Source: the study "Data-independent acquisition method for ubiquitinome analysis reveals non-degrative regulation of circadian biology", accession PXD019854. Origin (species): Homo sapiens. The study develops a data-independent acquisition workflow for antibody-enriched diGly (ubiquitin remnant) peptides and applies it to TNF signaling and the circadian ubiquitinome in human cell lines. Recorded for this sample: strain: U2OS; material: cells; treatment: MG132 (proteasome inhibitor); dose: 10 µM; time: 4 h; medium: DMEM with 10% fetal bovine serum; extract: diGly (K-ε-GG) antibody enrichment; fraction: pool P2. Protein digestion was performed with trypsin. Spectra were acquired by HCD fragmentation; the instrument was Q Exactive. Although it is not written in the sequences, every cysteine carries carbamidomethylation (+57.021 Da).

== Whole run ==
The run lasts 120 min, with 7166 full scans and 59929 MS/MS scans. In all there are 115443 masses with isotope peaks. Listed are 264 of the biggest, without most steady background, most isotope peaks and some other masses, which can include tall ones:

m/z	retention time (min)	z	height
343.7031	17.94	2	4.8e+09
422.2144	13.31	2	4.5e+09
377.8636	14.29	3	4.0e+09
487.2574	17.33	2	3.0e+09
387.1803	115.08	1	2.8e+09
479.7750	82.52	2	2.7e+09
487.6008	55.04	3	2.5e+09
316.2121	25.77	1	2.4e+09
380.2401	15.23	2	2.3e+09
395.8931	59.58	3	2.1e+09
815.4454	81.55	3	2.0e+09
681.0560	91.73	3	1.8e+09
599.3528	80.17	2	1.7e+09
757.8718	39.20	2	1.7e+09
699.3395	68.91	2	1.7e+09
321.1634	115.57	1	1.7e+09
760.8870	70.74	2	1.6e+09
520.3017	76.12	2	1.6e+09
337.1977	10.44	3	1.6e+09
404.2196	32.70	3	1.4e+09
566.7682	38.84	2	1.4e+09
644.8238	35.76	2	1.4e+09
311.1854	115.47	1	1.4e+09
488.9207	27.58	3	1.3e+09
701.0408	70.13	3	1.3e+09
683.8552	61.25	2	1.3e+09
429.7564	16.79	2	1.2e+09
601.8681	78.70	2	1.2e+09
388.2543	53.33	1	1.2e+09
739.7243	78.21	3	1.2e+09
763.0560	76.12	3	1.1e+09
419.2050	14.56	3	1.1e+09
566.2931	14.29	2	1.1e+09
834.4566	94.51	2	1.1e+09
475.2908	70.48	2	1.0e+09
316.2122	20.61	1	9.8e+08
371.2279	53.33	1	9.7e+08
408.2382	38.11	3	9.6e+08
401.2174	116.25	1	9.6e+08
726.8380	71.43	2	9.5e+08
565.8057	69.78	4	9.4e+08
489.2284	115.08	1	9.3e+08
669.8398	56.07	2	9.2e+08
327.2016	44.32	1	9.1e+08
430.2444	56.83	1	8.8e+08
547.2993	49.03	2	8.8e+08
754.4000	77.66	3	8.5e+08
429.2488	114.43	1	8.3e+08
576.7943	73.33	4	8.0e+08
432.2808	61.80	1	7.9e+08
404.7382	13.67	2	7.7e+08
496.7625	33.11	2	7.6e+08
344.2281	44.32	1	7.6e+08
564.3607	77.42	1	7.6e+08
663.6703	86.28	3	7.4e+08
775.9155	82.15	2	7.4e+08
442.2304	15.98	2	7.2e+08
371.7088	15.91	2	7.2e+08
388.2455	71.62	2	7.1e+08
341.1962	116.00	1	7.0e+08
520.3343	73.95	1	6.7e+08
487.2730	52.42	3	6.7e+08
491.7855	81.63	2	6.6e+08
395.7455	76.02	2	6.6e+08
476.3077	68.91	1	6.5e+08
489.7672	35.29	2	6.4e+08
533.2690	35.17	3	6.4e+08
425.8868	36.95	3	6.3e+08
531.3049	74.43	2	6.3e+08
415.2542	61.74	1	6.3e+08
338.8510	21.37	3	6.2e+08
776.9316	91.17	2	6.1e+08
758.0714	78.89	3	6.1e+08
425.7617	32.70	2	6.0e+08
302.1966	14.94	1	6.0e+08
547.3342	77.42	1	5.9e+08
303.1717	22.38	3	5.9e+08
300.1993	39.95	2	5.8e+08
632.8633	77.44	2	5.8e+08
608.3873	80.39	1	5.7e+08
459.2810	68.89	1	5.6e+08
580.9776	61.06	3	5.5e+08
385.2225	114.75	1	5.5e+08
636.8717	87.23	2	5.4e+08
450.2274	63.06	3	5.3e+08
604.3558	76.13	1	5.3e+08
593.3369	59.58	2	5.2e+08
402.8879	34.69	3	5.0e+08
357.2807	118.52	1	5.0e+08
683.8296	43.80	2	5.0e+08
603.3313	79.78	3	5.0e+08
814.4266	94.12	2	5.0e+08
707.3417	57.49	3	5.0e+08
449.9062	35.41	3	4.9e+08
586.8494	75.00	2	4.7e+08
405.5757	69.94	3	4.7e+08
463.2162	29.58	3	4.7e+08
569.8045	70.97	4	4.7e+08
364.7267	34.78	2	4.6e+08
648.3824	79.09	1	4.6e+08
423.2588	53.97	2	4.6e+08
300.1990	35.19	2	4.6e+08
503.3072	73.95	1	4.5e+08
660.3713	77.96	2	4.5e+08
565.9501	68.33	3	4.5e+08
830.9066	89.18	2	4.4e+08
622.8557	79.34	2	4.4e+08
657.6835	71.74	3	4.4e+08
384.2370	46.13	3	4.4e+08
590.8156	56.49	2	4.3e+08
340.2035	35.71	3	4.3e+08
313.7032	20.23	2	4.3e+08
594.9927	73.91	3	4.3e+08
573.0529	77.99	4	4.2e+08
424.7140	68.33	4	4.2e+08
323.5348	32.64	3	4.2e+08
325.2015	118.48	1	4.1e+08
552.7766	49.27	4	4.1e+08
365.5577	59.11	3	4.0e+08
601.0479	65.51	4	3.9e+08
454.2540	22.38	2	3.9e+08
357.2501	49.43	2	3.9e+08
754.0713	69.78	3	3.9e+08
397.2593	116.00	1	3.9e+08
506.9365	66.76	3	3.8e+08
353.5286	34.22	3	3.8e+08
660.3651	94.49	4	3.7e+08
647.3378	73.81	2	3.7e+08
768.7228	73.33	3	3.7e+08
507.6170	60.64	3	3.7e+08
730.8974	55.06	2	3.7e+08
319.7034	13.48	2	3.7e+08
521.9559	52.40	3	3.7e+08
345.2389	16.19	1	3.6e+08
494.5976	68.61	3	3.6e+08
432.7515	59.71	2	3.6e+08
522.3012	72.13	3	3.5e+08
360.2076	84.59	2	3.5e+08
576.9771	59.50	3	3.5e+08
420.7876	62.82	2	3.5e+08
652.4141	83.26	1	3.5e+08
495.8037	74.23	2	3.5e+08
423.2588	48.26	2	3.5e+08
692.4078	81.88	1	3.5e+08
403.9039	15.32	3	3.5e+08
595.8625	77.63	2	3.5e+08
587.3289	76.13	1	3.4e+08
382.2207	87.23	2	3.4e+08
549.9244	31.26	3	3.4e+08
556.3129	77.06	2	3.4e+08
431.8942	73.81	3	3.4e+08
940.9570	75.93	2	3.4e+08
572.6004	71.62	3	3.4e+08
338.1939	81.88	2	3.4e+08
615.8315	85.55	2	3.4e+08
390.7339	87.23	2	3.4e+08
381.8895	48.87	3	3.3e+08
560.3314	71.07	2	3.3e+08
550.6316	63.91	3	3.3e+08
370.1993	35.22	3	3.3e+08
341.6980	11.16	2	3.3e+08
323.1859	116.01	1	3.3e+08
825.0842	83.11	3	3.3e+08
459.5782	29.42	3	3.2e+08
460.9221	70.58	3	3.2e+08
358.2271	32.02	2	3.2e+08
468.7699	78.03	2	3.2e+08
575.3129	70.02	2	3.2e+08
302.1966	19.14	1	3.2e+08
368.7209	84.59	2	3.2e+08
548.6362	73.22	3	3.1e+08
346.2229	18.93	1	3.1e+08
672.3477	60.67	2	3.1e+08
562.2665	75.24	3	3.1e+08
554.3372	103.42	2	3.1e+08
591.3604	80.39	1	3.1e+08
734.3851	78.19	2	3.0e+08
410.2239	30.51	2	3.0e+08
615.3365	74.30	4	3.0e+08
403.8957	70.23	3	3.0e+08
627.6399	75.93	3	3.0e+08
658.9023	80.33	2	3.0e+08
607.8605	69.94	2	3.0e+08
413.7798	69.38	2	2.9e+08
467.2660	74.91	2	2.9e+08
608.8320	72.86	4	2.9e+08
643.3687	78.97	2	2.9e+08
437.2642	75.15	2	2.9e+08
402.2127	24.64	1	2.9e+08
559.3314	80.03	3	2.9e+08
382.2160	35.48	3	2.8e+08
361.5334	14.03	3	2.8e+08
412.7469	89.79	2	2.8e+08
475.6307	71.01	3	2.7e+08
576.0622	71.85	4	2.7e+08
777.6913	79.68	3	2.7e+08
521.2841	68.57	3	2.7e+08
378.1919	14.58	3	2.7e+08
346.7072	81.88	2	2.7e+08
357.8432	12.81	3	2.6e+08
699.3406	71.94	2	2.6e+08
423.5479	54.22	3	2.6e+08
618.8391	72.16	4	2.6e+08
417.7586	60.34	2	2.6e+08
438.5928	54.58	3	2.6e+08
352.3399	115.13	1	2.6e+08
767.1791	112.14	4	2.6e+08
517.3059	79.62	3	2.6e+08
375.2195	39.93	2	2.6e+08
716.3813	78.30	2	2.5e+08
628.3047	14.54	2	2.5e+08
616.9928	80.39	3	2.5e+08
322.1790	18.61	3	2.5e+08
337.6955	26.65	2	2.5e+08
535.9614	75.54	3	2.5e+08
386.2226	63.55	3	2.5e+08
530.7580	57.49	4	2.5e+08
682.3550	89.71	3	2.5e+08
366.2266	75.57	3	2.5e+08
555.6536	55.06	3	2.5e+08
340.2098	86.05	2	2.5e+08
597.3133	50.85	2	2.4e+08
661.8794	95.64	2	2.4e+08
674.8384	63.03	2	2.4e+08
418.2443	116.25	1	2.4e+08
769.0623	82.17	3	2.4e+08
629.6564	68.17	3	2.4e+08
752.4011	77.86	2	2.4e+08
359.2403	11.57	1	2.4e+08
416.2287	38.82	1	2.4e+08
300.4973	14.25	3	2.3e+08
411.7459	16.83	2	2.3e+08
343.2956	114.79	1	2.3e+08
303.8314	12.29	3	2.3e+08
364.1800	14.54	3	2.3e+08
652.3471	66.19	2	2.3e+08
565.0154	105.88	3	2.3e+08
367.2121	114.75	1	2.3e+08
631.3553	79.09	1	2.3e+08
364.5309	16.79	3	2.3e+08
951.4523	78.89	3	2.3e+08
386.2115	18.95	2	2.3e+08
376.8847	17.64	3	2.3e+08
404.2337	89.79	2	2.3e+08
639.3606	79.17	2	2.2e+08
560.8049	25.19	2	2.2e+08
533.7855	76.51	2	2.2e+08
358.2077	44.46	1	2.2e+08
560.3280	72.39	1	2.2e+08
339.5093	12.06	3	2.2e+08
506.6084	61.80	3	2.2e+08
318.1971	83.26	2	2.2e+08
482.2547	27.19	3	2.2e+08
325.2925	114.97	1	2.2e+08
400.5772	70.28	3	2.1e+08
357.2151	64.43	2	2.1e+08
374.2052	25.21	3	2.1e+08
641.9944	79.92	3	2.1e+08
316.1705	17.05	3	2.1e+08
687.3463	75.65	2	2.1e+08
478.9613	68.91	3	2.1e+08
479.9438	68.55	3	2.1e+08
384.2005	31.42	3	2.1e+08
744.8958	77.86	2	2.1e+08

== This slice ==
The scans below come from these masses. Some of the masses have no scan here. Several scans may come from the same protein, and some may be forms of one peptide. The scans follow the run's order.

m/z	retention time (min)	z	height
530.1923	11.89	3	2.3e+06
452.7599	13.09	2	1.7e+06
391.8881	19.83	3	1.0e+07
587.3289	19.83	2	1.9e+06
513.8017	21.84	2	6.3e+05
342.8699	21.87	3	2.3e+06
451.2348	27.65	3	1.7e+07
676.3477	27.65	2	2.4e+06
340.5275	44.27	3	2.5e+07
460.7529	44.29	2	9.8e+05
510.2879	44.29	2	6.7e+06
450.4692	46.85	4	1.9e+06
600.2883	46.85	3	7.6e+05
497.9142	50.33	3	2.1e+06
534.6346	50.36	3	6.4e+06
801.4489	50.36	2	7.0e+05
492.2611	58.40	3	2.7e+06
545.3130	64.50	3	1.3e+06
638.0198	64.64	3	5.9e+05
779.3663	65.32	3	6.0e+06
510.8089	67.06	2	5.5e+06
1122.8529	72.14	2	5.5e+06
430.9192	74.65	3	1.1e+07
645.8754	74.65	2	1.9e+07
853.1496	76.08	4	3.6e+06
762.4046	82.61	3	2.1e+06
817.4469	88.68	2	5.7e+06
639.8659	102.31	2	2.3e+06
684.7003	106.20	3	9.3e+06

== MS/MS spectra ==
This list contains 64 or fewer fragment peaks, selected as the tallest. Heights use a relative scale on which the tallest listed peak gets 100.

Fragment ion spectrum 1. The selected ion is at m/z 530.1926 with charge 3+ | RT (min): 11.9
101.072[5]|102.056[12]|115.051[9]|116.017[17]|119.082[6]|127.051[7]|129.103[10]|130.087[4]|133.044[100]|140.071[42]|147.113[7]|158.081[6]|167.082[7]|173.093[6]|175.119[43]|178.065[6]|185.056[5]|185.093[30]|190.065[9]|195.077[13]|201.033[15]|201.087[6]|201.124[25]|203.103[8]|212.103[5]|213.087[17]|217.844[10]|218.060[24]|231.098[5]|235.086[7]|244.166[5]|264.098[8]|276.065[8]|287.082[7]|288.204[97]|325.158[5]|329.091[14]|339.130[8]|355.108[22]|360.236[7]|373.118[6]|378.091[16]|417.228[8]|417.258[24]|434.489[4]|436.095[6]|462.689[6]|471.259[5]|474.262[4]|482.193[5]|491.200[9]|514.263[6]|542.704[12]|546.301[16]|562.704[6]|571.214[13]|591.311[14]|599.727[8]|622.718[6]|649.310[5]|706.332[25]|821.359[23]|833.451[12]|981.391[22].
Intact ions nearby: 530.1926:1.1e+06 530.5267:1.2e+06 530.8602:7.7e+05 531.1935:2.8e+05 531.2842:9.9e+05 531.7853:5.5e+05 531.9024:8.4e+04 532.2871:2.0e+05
Peak annotations:
a1 102.056
imm(C(cam)) 133.044
y1 175.119
a2 203.103
b2-H2O 213.087
b2 231.098
b3-H2O 373.118
int. CGC 378.091
y2 417.258
int. CCD 436.095
y6-H2O++ 482.193
y6++ 491.200
y3 546.301
y7-NH3++ 562.704
y7++ 571.214
y8++ 599.727
y4 706.332
y5 821.359
y6 981.391
Possible identities:
- ETCGCCDCEK(+114.04)R (prob. 99%)

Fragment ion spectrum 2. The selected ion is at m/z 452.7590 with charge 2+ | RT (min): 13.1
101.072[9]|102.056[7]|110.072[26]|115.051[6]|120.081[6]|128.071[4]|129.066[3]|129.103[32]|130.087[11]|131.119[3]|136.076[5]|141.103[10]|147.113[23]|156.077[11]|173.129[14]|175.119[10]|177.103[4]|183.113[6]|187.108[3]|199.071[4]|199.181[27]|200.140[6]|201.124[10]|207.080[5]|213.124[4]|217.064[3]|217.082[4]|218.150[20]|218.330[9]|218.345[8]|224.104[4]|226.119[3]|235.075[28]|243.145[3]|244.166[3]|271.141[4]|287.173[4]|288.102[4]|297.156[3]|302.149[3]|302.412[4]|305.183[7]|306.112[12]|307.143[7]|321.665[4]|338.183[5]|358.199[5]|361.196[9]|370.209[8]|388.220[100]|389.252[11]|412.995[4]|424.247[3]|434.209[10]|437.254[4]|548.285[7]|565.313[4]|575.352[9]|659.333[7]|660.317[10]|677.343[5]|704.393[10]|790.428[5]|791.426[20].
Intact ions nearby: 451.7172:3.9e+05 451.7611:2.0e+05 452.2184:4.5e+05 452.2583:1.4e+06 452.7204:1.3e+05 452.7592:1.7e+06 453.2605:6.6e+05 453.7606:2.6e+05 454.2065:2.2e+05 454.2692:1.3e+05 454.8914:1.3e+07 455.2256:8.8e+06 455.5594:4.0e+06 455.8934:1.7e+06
Peak annotations:
imm(E) 102.056
y1-H2O 129.103
y1-NH3 130.087
y1 147.113
a2 173.129
b2-H2O 183.113
b2 201.124
y2 389.252
y4 575.352
y5 704.393
y6 791.426
Possible identities:
- ISESVK(+114.04)K (prob. 99%)

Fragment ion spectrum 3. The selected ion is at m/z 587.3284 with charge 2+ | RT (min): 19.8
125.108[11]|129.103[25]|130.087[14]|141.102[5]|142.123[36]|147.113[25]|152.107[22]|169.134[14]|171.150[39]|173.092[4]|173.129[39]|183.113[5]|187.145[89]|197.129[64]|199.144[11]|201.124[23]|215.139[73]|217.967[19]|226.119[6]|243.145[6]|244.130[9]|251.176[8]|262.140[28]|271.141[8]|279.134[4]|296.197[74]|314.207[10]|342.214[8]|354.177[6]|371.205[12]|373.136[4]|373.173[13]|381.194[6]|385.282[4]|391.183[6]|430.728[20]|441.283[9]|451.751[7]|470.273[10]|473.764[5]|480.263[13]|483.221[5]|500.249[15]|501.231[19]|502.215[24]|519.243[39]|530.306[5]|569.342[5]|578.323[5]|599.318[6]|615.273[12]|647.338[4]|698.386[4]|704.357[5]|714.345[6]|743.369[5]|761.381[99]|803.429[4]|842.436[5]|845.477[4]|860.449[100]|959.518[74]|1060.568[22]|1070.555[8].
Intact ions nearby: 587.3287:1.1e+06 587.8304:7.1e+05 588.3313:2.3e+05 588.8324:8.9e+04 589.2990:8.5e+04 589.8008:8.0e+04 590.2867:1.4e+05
Peak annotations:
y1-H2O 129.103
y1-NH3 130.087
y1 147.113
int. VV-CO 171.150
int. TV-CO 173.129
int. TV-H2O 183.113
a2 187.145
b2-H2O 197.129
int. VV 199.144
int. TV 201.124
b2 215.139
y2-H2O 244.130
y2 262.140
b3-H2O 296.197
b3 314.207
int. VK(+114.04) 342.214
int. K(+114.04)Q 371.205
int. QED 373.136
y3-H2O 373.173
y5++ 381.194
y3 391.183
y6++ 430.728
int. VVK(+114.04) 441.283
int. VK(+114.04)Q 470.273
y7++ 480.263
int. K(+114.04)QE 500.249
y4-H2O 501.231
y4-NH3 502.215
y4 519.243
int. VVK(+114.04)Q 569.342
prec-H2O++ 578.323
int. VK(+114.04)QE 599.318
int. K(+114.04)QED 615.273
y5-H2O 743.369
y5 761.381
y6-H2O 842.436
y6 860.449
y7 959.518
y8 1060.568
Possible identities:
- LTVVK(+114.04)QEDK (prob. 99%)

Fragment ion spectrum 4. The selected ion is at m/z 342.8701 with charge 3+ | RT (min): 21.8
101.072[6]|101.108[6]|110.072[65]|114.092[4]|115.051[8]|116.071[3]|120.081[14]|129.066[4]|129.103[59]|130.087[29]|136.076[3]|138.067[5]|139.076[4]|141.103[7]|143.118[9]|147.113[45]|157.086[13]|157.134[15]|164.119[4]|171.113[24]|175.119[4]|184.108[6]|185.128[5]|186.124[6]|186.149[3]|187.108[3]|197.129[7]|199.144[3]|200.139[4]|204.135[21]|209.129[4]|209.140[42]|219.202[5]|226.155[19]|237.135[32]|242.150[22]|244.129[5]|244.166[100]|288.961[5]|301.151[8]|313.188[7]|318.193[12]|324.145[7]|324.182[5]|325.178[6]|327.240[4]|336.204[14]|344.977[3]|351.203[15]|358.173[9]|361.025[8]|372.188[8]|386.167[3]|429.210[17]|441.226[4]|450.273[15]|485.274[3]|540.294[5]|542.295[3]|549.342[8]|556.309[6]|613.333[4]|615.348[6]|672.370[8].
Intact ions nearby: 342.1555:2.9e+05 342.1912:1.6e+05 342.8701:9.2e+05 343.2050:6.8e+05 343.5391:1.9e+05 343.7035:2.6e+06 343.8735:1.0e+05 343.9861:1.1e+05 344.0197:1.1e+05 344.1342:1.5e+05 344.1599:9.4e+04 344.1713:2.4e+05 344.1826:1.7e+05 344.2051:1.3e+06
Peak annotations:
imm(K) 101.108
y1-H2O 129.103
y1-NH3 130.087
a2 143.118
y1 147.113
b2 171.113
y2-H2O 226.155
b3 242.150
y2 244.166
int. GAIA 313.188
int. AK(+114.04)D 429.210
int. IAK(+114.04)D 542.295
y5 672.370
Possible identities:
- LGAIAK(+114.04)DPK (prob. 99%)

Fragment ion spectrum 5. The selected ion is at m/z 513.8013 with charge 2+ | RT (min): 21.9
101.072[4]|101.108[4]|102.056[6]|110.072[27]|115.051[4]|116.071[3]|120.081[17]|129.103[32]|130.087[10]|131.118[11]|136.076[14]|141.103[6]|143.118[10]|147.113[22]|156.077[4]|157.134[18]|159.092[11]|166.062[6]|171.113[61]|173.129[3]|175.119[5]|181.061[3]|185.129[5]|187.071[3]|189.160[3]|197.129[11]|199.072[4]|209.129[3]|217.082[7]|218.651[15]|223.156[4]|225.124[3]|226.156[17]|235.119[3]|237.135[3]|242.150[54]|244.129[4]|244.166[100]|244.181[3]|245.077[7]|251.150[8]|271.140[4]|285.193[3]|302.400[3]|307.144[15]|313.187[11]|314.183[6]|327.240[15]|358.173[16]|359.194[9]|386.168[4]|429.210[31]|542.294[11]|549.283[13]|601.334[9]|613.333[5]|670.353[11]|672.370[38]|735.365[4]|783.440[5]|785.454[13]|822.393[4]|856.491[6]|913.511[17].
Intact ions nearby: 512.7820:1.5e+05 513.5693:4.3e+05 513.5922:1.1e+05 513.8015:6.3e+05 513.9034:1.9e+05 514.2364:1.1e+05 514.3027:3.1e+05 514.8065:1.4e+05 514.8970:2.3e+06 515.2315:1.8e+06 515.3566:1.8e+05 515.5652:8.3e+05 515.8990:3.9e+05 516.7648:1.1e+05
The same neutral mass as scan 4, at another charge and at about the same time. Recurring here: scan 4's b2, b3, y1, y2 and y5.
Peak annotations:
imm(K) 101.108
y1-H2O 129.103
y1-NH3 130.087
a2 143.118
y1 147.113
int. AI-CO 157.134
b2 171.113
int. AI 185.129
y2-H2O 226.156
b3 242.150
y2 244.166
int. GAIA 313.187
int. AK(+114.04) 314.183
int. K(+114.04)D 358.173
y3 359.194
int. AK(+114.04)D 429.210
int. IAK(+114.04)D 542.294
y4 601.334
y5 672.370
b7 783.440
y6 785.454
y7 856.491
y8 913.511
Possible identities:
- LGAIAK(+114.04)DPK (prob. 99%)

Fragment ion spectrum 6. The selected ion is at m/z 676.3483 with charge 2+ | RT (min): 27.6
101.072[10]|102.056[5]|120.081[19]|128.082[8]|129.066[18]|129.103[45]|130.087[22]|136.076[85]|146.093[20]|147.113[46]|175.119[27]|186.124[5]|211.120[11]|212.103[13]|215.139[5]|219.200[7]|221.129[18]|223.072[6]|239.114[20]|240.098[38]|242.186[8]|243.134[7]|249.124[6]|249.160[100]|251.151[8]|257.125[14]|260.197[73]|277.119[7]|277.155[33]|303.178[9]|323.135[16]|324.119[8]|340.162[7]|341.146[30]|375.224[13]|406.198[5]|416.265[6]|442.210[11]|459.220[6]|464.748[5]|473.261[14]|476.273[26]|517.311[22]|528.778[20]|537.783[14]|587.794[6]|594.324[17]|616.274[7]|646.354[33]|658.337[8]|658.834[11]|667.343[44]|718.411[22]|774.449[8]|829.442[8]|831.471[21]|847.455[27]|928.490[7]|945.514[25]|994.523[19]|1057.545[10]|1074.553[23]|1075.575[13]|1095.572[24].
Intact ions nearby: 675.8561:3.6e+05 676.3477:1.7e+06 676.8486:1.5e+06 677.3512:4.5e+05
Peak annotations:
a1 101.072
imm(E) 102.056
imm(F) 120.081
y1-H2O 129.103
y1-NH3 130.087
y1 147.113
b2-H2O 239.114
b2-NH3 240.098
y2-H2O 242.186
b2 257.125
y2 260.197
b3-H2O 340.162
b3-NH3 341.146
y3 375.224
int. K(+114.04)TD 459.220
y4 476.273
b5-H2O 616.274
prec-H2O++ 667.343
y5 718.411
y6-H2O 829.442
y6 847.455
y7 994.523
y8 1095.572
Possible identities:
- QQTFEK(+114.04)TDLK (prob. 99%)

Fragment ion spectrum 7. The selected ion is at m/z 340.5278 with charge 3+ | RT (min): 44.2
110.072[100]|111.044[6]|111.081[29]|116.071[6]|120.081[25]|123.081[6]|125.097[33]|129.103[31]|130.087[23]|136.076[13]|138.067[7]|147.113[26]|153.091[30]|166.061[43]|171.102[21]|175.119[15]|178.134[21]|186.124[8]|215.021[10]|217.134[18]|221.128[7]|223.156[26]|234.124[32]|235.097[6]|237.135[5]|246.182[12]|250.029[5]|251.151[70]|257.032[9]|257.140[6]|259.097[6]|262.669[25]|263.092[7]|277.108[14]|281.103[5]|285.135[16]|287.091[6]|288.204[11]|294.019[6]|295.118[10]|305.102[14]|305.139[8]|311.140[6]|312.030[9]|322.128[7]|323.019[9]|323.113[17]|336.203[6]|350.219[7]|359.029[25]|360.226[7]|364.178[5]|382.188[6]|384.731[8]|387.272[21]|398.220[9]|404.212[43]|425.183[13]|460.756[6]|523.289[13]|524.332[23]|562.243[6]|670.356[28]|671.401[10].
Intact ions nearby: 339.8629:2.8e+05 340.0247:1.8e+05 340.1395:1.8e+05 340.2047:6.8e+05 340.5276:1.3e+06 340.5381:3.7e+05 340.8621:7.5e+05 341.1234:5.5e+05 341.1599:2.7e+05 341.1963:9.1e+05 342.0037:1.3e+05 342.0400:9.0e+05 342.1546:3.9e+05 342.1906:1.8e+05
Peak annotations:
imm(H) 110.072
imm(F) 120.081
y1-H2O 129.103
y1-NH3 130.087
imm(Y) 136.076
y1 147.113
y2 246.182
b3 350.219
y3 360.226
int. LHF 398.220
y6++ 404.212
int. FYN 425.183
y7++ 460.756
y4 523.289
int. HFYN 562.243
y5 670.356
Possible identities:
- VLHFYNVK (prob. 99%)

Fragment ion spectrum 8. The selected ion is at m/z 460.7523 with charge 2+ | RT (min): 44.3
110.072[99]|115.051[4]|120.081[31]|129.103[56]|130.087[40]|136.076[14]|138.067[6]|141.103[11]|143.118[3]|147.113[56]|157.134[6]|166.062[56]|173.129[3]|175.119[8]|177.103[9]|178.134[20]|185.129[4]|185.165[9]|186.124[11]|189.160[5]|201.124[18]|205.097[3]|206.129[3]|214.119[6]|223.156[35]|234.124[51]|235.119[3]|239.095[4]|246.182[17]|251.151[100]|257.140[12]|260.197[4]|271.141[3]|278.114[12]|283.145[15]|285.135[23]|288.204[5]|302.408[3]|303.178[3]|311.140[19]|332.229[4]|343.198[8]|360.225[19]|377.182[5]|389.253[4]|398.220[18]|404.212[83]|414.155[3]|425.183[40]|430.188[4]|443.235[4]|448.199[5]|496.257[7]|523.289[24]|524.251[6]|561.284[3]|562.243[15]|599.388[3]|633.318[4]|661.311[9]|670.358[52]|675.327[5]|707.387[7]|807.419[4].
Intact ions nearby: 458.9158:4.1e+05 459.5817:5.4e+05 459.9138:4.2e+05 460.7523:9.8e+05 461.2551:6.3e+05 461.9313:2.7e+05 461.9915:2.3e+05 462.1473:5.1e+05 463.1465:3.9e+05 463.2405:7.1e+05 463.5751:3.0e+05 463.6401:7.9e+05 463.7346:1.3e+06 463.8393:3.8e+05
Against scan 7, this peptide measures about 99.07 Da lighter. The two peak together, so the shorter may have broken off the longer in the ion source. Recurring here: scan 7's y1, y2, y3, y4, y5 and y6++. Shifted by that mass: scan 7's b3 to 251.151 (b2 here).
Peak annotations:
imm(H) 110.072
imm(F) 120.081
y1-H2O 129.103
y1-NH3 130.087
imm(Y) 136.076
y1 147.113
int. NV-CO 186.124
int. NV 214.119
a2 223.156
y2 246.182
b2 251.151
int. HF-CO 257.140
int. YN 278.114
int. FY-CO 283.145
int. HF 285.135
int. FY 311.140
y3-NH3 343.198
y3 360.225
int. YNV 377.182
b3 398.220
y6++ 404.212
int. FYN 425.183
int. HFY 448.199
y4 523.289
int. FYNV 524.251
b4 561.284
int. HFYN 562.243
y5 670.358
b5 675.327
y6 807.419
Possible identities:
- LHFYNVK (prob. 99%)

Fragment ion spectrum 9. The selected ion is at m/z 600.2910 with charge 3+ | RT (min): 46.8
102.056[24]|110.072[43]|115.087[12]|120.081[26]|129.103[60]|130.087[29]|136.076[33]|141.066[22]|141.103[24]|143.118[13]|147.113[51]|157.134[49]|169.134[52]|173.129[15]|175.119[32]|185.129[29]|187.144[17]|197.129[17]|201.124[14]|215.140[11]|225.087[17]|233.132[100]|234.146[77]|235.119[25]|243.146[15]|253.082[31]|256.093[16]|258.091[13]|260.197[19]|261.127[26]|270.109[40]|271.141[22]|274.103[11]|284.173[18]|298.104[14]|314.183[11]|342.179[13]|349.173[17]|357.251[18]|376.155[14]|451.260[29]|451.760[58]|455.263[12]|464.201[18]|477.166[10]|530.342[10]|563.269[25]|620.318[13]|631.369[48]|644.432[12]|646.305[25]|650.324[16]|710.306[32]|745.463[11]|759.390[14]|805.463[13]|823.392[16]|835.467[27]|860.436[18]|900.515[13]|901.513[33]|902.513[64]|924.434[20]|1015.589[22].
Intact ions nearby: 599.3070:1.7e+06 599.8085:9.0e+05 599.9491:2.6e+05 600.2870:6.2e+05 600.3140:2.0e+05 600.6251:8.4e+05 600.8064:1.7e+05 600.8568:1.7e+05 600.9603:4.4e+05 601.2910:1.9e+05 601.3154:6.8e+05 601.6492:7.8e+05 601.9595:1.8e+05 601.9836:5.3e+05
Peak annotations:
y1-H2O 129.103
y1-NH3 130.087
y1 147.113
b2-CH4SO 197.129
a2 233.132
y2 234.146
int. DGT-H2O 256.093
b2 261.127
int. DGT 274.103
y3 349.173
b3 376.155
y4 464.201
int. M(+15.99)VDD 477.166
y5 563.269
y6-CH4SO 646.305
y6 710.306
y7-CH4SO 759.390
y7 823.392
y8-CH4SO 860.436
y8 924.434
Possible identities:
- M(+15.99)LDGTVK(+114.04)TIM(+15.99)VDDSK (prob. 99%)

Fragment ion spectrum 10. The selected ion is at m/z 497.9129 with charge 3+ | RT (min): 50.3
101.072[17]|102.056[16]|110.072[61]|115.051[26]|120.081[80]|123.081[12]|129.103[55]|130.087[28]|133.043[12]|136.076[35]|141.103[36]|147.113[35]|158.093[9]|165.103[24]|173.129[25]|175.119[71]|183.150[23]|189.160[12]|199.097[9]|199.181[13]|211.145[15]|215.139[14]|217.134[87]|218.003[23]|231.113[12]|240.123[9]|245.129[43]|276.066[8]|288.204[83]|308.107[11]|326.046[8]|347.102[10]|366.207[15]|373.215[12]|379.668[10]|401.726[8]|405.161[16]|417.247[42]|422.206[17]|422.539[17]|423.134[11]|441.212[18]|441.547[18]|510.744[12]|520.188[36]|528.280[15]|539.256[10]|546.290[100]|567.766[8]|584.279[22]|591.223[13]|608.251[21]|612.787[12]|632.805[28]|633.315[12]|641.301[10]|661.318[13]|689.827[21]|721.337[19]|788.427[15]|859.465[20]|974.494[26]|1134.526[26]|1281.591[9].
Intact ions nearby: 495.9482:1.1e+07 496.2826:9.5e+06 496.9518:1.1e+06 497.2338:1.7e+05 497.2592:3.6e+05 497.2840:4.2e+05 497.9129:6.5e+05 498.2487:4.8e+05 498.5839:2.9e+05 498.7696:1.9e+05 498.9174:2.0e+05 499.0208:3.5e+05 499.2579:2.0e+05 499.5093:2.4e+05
Peak annotations:
imm(E) 102.056
imm(F) 120.081
imm(C(cam)) 133.043
y1-NH3 158.093
y1 175.119
a2 183.150
b2 211.145
y2 288.204
int. CDA 347.102
int. PFC 405.161
y3 417.247
int. FCD 423.134
int. PFCD 520.188
y4-H2O 528.280
y4 546.290
y8++ 567.766
int. PFCDA 591.223
y9++ 641.301
y10++ 689.827
y5 788.427
y6 859.465
y7 974.494
y8 1134.526
y9 1281.591
Possible identities:
- IPFCDAK(+114.04)EEIR (prob. 99%)

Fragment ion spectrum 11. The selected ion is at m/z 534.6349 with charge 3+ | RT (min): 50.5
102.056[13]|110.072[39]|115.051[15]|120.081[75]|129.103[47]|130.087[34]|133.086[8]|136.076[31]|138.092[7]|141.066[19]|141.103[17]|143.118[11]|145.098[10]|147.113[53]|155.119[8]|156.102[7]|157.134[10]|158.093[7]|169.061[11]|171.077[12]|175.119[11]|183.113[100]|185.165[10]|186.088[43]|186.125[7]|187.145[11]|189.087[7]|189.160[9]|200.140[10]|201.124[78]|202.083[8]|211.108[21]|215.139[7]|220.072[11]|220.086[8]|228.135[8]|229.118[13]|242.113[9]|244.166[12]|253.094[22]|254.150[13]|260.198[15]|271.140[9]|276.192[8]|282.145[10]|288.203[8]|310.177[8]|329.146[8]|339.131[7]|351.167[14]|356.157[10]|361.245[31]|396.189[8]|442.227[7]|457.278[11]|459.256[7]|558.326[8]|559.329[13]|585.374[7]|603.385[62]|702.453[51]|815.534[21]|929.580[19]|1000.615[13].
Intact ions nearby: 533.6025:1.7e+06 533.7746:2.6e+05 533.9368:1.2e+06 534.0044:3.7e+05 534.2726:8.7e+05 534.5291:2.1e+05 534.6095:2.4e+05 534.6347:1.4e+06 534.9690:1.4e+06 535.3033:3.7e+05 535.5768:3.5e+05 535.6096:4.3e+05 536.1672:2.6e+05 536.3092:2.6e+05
Peak annotations:
a1 102.056
y1-H2O 129.103
y1-NH3 130.087
y1 147.113
a2 201.124
b2-H2O 211.108
b2 229.118
y2 260.198
b3-H2O 282.145
y3 361.245
b4-H2O 396.189
int. K(+114.04)TI 457.278
y4-H2O 585.374
y4 603.385
y5 702.453
y6 815.534
y7 929.580
y8 1000.615
Possible identities:
- EVANSTANLVK(+114.04)TIK (prob. 99%)

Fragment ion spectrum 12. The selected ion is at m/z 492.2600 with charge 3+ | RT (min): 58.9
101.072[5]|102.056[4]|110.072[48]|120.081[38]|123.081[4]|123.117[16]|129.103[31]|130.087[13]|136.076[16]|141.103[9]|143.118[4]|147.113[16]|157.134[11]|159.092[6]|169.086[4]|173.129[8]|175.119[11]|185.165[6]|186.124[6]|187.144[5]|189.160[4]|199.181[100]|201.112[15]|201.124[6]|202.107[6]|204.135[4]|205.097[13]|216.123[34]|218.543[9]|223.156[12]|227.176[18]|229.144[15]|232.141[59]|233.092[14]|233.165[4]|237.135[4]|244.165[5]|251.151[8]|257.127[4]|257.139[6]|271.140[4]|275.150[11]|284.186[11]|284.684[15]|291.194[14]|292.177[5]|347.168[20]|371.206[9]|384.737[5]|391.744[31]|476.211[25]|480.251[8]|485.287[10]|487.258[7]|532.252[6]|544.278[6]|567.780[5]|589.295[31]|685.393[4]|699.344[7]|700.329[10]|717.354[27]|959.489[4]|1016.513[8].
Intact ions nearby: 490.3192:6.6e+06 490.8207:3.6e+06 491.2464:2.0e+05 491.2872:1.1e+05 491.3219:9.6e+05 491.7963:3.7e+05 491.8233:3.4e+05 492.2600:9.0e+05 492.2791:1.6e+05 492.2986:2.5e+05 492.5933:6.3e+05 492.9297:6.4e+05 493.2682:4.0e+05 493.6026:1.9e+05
Peak annotations: none made
Possible identities: unknown

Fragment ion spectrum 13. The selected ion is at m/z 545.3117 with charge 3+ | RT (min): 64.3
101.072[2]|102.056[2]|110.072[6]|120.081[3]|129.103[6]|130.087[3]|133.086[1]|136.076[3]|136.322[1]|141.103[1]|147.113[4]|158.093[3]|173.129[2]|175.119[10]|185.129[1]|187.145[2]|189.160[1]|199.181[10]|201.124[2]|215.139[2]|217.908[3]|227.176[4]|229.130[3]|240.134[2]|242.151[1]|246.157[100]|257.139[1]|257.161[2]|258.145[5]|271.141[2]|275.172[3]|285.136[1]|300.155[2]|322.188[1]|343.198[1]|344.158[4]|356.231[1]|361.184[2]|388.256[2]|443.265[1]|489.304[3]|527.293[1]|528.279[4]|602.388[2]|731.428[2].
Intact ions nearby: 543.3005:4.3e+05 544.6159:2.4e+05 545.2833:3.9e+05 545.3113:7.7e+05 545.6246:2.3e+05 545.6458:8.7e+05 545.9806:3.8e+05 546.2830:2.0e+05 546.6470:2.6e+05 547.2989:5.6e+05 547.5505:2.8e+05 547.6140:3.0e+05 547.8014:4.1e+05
Peak annotations:
imm(Q) 101.072
imm(E) 102.056
y1-H2O 129.103
y1-NH3 130.087
y1 147.113
a2 199.181
b2 227.176
y2-H2O 257.161
y2-NH3 258.145
y2 275.172
y3 388.256
y4 489.304
y5 602.388
y6 731.428
Possible identities:
- ILK(+114.04)SLSM(+15.99)ELTIQK (prob. 99%)

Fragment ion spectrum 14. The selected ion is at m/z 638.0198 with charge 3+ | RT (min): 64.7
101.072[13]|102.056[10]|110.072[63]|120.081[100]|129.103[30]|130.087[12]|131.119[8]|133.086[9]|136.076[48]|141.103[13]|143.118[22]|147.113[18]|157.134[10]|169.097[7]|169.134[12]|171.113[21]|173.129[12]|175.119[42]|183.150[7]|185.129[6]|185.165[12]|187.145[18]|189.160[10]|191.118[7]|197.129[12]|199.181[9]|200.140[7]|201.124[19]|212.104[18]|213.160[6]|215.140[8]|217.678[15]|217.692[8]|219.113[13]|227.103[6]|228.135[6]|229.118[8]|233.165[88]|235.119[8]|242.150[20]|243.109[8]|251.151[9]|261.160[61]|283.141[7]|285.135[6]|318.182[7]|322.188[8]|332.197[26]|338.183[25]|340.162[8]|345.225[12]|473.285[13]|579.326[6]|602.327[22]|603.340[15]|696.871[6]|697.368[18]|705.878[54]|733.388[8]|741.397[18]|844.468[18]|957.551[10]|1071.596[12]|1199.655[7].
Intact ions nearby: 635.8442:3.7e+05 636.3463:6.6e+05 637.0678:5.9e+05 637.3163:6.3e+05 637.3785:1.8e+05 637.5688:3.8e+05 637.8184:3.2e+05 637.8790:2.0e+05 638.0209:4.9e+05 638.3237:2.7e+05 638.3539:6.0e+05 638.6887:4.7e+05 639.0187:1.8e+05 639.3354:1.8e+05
Peak annotations:
imm(Q) 101.072
imm(E) 102.056
imm(F) 120.081
int. AP-CO 141.103
int. AV-CO 143.118
int. AP 169.097
int. AV 171.113
y1 175.119
int. FA-CO 191.118
int. NL-CO 200.140
int. PN 212.104
int. FA 219.113
int. NL 228.135
a2 233.165
int. AVA 242.150
int. NQ 243.109
b2 261.160
int. APN 283.141
int. FAV 318.182
b3 332.197
int. PNQ 340.162
y3 345.225
y4 473.285
y5 602.327
y11-H2O++ 696.871
y11-NH3++ 697.368
y11++ 705.878
y12++ 741.397
y6 844.468
y7 957.551
y8 1071.596
y9 1199.655
Possible identities:
- LFAVAPNQNLK(+114.04)EQGLR (prob. 99%)

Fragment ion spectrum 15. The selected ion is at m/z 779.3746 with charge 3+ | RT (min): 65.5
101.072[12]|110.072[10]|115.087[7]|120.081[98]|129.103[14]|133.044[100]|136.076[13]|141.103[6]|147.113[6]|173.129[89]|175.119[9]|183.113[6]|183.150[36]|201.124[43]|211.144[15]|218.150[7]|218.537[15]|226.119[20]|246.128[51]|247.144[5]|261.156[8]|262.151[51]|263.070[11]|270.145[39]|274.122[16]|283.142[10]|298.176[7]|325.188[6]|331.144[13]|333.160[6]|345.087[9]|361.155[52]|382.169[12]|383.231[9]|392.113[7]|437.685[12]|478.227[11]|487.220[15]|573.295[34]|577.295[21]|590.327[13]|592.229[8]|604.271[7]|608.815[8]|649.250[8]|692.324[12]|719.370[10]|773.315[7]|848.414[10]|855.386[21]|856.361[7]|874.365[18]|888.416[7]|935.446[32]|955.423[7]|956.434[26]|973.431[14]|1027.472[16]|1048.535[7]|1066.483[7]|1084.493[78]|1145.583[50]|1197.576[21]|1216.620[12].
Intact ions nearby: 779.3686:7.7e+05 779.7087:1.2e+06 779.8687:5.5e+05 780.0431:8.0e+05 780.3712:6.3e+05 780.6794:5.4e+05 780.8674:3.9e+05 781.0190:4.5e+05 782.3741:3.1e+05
Peak annotations:
imm(Q) 101.072
imm(F) 120.081
y1-H2O 129.103
y1 147.113
a2 173.129
b2-H2O 183.113
b2 201.124
y2 261.156
int. GPQ 283.142
int. PLS 298.176
int. PQV 325.188
int. M(+15.99)DE 392.113
y9++ 573.295
y4 590.327
b5 592.229
y10++ 608.815
b6 649.250
y5 719.370
y6 848.414
b8-H2O 856.361
b8 874.365
y7 935.446
b9-H2O 955.423
b9 973.431
y8 1048.535
y9 1145.583
y10 1216.620
Possible identities:
- TVM(+15.99)DEGPQVFAPLSEESK(+114.04)NK (prob. 99%)

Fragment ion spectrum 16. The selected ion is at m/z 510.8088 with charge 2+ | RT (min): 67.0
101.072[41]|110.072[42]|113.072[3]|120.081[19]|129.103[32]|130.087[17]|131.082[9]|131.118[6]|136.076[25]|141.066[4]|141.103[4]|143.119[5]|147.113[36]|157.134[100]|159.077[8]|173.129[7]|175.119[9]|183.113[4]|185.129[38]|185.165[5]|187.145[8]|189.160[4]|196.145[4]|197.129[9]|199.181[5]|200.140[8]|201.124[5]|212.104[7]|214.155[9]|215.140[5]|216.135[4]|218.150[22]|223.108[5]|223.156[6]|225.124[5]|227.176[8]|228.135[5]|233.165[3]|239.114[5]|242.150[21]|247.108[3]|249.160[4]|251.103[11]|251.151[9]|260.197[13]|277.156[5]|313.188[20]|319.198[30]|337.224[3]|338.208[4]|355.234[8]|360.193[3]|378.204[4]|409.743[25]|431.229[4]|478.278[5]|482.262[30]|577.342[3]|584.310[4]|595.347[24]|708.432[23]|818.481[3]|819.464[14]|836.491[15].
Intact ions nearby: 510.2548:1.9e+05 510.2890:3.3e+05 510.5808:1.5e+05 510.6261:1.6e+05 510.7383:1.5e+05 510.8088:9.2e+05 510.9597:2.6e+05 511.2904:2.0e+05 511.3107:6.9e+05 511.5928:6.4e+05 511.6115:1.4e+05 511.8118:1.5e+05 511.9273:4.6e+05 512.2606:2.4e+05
Peak annotations:
imm(Q) 101.072
y1-H2O 129.103
y1-NH3 130.087
imm(Y) 136.076
y1 147.113
a2 157.134
b2 185.129
int. LL-CO 199.181
y2-H2O 200.140
y2-NH3 201.124
int. LQ-CO 214.155
y2 218.150
int. LL 227.176
int. LQ 242.150
int. LY-CO 249.160
int. LY 277.156
b3 313.188
y3 319.198
int. LQL 355.234
int. LYT-H2O 360.193
int. LYT 378.204
y7-H2O++ 409.743
y4 482.262
y5 595.347
y6 708.432
y7-H2O 818.481
y7-NH3 819.464
y7 836.491
Possible identities:
- ALQLLYTAK (prob. 99%)

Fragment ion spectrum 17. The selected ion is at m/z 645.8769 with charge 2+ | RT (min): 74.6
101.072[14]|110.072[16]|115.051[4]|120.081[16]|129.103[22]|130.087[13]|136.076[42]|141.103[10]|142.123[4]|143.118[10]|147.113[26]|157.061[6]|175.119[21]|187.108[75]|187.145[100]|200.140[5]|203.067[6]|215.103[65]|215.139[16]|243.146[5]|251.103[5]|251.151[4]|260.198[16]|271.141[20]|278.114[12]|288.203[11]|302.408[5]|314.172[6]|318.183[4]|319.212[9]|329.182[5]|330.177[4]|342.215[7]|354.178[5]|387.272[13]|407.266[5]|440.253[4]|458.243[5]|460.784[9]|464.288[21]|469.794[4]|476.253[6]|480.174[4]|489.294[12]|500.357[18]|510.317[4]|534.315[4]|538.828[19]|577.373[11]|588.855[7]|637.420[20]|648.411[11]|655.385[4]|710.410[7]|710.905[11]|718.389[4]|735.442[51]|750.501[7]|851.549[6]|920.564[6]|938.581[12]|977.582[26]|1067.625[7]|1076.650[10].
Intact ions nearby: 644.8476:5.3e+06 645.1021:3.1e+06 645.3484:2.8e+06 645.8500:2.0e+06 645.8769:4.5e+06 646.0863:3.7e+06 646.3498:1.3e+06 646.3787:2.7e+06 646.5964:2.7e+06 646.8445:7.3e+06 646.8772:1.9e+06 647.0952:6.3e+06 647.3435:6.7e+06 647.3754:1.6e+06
Peak annotations:
imm(F) 120.081
y1-H2O 129.103
y1-NH3 130.087
y1 147.113
a2 187.108
b2 215.103
y2 260.198
b3 314.172
int. LGF 318.183
int. SALG 329.182
int. K(+114.04)S 330.177
int. VK(+114.04) 342.215
y3 407.266
y4 464.288
y8++ 489.294
y9++ 538.828
y5 577.373
y6 648.411
y7 735.442
y8 977.582
y9 1076.650
Possible identities:
- DVVK(+114.04)SALGFIK (prob. 99%)

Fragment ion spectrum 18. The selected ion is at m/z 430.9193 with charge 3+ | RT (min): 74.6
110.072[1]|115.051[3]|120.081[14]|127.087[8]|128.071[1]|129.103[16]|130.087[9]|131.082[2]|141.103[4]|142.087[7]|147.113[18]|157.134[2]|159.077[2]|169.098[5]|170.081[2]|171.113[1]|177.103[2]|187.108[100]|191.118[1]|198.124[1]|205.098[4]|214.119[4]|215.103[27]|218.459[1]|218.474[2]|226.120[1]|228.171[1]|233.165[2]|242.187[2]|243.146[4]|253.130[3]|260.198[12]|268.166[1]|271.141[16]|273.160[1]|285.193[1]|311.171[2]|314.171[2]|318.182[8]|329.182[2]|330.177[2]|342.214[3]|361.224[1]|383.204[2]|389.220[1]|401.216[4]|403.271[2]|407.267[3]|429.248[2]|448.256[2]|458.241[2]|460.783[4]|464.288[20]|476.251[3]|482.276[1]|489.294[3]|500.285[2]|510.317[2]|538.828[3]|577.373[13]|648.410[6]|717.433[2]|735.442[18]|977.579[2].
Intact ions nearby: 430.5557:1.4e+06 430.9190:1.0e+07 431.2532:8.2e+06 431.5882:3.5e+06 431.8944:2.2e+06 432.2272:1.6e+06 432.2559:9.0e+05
Same neutral mass as scan 17, at another charge and at about the same time. The peaks in common include that scan's y3, y4, y5, y6, y7, y8, y8++ and y9++.
Peak annotations:
imm(F) 120.081
y1-H2O 129.103
y1-NH3 130.087
int. SA-CO 131.082
y1 147.113
int. SA 159.077
int. LG 171.113
int. GF-CO 177.103
a2 187.108
int. GF 205.098
b2 215.103
y2-H2O 242.187
y2 260.198
b3 314.171
int. LGF 318.182
int. SALG 329.182
int. K(+114.04)S 330.177
int. VK(+114.04) 342.214
int. K(+114.04)SA-H2O 383.204
int. ALGF 389.220
int. K(+114.04)SA 401.216
y3 407.267
int. VK(+114.04)S 429.248
y4 464.288
y8++ 489.294
int. VK(+114.04)SA 500.285
y9++ 538.828
y5 577.373
y6 648.410
y7-H2O 717.433
y7 735.442
y8 977.579
Possible identities:
- DVVK(+114.04)SALGFIK (prob. 99%)

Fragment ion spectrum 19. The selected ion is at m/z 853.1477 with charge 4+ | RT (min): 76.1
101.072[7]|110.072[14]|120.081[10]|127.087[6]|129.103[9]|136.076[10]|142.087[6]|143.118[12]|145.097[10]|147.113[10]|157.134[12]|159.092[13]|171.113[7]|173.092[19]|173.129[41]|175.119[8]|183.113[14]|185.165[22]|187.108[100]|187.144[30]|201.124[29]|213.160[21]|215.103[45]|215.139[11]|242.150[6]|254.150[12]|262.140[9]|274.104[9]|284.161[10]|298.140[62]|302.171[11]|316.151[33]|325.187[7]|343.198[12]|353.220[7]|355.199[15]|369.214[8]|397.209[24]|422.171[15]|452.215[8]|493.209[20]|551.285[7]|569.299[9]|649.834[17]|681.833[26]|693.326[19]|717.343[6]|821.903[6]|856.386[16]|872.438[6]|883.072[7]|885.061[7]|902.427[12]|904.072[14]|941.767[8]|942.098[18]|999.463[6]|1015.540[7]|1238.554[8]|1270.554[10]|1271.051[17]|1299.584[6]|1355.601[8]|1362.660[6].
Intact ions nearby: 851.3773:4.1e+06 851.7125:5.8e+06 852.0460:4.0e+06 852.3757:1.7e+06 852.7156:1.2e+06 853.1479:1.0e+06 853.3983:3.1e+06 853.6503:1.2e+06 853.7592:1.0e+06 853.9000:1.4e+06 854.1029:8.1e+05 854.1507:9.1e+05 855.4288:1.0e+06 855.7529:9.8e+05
Peak annotations:
imm(H) 110.072
imm(F) 120.081
y1-H2O 129.103
imm(Y) 136.076
int. IG-CO 143.118
int. TA-CO 145.097
y1 147.113
int. IG 171.113
int. TA 173.092
int. VT-CO 173.129
int. VT-H2O 183.113
a2 187.108
int. VT 201.124
b2 215.103
int. AIG 242.150
y2 262.140
int. TVT-H2O 284.161
b3-H2O 298.140
int. TVT 302.171
b3 316.151
int. TAIG 343.198
b4-H2O 397.209
y3 422.171
y4 493.209
b6-H2O 569.299
y6 693.326
y7 856.386
y21+++ 885.061
y22+++ 904.072
y23+++ 941.767
y23+++ 13C 942.098
y20-CH4SO++ 1238.554
y20++ 1270.554
y20++ 13C 1271.051
y11 1299.584
y22++ 1355.601
Possible identities:
- DVTVTAIGIGDM(+15.99)FHEK(+114.04)HESENLYSIACDK (prob. 80%)
- something else (prob. 20%)

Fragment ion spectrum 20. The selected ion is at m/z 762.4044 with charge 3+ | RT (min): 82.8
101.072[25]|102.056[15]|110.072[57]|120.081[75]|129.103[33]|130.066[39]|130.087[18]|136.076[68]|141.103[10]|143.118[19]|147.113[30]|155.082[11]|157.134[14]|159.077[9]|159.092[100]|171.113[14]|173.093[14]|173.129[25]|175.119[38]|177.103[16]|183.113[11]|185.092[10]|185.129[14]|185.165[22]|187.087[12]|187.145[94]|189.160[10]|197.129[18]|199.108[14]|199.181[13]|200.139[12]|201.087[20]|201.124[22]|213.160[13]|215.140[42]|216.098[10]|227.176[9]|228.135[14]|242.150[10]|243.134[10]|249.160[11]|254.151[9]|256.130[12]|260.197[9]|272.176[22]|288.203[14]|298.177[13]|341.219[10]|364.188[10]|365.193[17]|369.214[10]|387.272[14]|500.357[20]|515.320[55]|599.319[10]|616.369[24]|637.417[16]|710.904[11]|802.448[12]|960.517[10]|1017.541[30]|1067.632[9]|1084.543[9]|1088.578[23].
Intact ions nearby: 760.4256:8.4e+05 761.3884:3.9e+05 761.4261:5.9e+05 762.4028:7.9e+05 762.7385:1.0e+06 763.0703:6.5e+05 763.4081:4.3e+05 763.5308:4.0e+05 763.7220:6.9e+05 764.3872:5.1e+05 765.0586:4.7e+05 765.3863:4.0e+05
Peak annotations:
a1 102.056
y1-H2O 129.103
y1-NH3 130.087
y1 147.113
imm(W) 159.092
a2 173.093
b2 201.087
y4-NH3++ 201.124
int. GGT 216.098
int. IAG 242.150
y5-H2O++ 249.160
int. PSA 256.130
y2 260.197
int. PSAL 369.214
y5 515.320
b9++ 599.319
y6 616.369
y7 802.448
y9 960.517
y10 1017.541
b8 1084.543
y11 1088.578
Possible identities:
- EAVK(+114.04)NLEWIAGGTWTPSALK (prob. 99%)

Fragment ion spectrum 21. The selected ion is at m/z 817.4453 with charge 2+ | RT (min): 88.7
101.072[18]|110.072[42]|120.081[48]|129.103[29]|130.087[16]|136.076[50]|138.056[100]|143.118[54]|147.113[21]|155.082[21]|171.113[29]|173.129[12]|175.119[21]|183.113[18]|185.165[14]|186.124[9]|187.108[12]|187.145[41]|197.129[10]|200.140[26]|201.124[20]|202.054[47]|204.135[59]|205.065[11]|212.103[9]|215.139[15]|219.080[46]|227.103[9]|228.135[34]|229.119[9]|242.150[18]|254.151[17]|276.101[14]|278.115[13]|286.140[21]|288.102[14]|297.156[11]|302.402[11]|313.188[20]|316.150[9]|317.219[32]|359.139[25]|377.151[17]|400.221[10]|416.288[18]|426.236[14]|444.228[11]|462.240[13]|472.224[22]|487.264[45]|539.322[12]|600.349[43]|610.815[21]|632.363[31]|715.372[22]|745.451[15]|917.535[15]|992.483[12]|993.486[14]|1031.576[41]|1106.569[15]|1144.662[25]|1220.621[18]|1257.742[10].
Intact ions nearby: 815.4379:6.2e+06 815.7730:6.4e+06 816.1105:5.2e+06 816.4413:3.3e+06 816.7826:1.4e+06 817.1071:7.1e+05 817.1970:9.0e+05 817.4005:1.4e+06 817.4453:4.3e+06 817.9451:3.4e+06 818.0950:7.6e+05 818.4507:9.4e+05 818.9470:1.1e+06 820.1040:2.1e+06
Peak annotations:
y1-H2O 129.103
y1-NH3 130.087
y1 147.113
b2-CH4SO 155.082
y2-H2O 186.124
y2-NH3 187.108
y2 204.135
b3-CH4SO 212.103
b2 219.080
b3 276.101
int. SEV 316.150
y3 317.219
b4-H2O 359.139
b4 377.151
int. LNTA 400.221
y4 416.288
b5-CH4SO 426.236
b5-H2O 472.224
b6-CH4SO 539.322
y6 632.363
y7 745.451
y9 917.535
y10 1031.576
y11 1144.662
y12 1257.742
Possible identities:
- AM(+15.99)GTLLNTAISEVIGK (prob. 99%)

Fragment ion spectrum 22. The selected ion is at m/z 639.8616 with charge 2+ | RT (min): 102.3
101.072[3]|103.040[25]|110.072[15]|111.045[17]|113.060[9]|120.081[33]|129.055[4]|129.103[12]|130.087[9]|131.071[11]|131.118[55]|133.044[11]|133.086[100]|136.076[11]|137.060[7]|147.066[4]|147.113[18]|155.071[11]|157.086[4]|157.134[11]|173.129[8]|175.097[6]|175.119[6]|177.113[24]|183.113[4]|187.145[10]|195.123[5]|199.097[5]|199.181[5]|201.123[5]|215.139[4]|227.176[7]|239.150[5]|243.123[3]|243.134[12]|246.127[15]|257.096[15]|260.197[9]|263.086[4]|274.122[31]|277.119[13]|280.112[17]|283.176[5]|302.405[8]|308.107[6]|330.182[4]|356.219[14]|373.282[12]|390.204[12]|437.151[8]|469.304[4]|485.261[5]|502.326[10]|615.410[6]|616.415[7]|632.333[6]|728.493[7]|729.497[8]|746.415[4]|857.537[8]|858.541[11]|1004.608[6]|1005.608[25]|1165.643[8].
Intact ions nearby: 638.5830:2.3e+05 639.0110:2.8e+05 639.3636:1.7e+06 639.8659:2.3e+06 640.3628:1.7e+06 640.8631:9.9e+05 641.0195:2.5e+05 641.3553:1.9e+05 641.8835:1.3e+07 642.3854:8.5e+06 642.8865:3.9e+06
Peak annotations:
imm(F) 120.081
y1-H2O 129.103
y1-NH3 130.087
imm(C(cam)) 133.044
y1 147.113
a2 246.127
y2 260.197
b2 274.122
int. ELL 356.219
y3 373.282
int. FEL 390.204
int. CFE 437.151
int. LLEL 469.304
int. ELLE 485.261
y4 502.326
y5 615.410
y5 13C 616.415
y6 728.493
y6 13C 729.497
y7 857.537
y7 13C 858.541
y8 1004.608
y8 13C 1005.608
Possible identities:
- ICFELLELLK isolated at M+1 (prob. 90%)

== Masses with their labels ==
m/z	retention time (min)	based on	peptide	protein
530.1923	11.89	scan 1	ETCGCCDCEK(+114.04)R	COL6A2
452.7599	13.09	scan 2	ISESVK(+114.04)K	ZW10
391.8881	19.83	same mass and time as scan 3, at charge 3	LTVVK(+114.04)QEDK	SEC24C
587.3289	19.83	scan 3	LTVVK(+114.04)QEDK	SEC24C
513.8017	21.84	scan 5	LGAIAK(+114.04)DPK	COL6A2
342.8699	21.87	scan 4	LGAIAK(+114.04)DPK	COL6A2
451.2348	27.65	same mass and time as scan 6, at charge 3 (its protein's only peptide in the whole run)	QQTFEK(+114.04)TDLK	AFF1 (rests on one peptide)
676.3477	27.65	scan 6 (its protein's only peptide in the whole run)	QQTFEK(+114.04)TDLK	AFF1 (rests on one peptide)
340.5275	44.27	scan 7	VLHFYNVK	SEC24C
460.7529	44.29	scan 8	LHFYNVK	SEC24C
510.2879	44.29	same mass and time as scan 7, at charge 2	VLHFYNVK	SEC24C
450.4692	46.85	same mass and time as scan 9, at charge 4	M(+15.99)LDGTVK(+114.04)TIM(+15.99)VDDSK	TLN1
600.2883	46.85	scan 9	M(+15.99)LDGTVK(+114.04)TIM(+15.99)VDDSK	TLN1
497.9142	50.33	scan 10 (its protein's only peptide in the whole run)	IPFCDAK(+114.04)EEIR	SCD5 (rests on one peptide)
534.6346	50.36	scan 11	EVANSTANLVK(+114.04)TIK	TLN1 (or a close relative)
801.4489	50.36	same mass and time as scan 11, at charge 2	EVANSTANLVK(+114.04)TIK	TLN1 (or a close relative)
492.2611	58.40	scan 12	unassigned	-
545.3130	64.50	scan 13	ILK(+114.04)SLSM(+15.99)ELTIQK	ZW10
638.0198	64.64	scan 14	LFAVAPNQNLK(+114.04)EQGLR	COL6A2
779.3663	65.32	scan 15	TVM(+15.99)DEGPQVFAPLSEESK(+114.04)NK	ZW10
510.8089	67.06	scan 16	ALQLLYTAK	TLN1
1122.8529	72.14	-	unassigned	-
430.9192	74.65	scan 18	DVVK(+114.04)SALGFIK	RRP12
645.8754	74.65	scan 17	DVVK(+114.04)SALGFIK	RRP12
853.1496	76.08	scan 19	DVTVTAIGIGDM(+15.99)FHEK(+114.04)HESENLYSIACDK (uncertain)	COL6A2, if the peptide is right
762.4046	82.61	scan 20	EAVK(+114.04)NLEWIAGGTWTPSALK	COL6A2
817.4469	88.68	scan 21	AM(+15.99)GTLLNTAISEVIGK	ZW10
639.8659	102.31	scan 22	ICFELLELLK isolated at M+1	SF3B1
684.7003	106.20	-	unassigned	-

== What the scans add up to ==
- Scans 1, 4, 5, 14 and 20: 4 peptides of Collagen alpha-2(VI) chain (COL6A2, P12110). These scans cover residues 187-202, 600-610, 645-653 and 689-708 of its 1019 residues. Scan 19 may belong here too.
- Scans 2, 13, 15 and 21: 4 peptides of Centromere/kinetochore protein zw10 homolog (ZW10, O43264). These scans cover residues 158-170, 479-485, 652-667 and 688-707 of its 779 residues.
- Scans 3, 7 and 8: 3 peptides of Protein transport protein Sec24C (SEC24C, P53992). These scans cover residues 555-562 and 1049-1057 of its 1094 residues.
- Scans 9, 11 and 16: 3 peptides of Talin-1 (TLN1, Q9Y490). These scans cover residues 92-106, 1531-1544 and 1772-1780 of its 2541 residues. 1 of the peptides could also come from a close relative.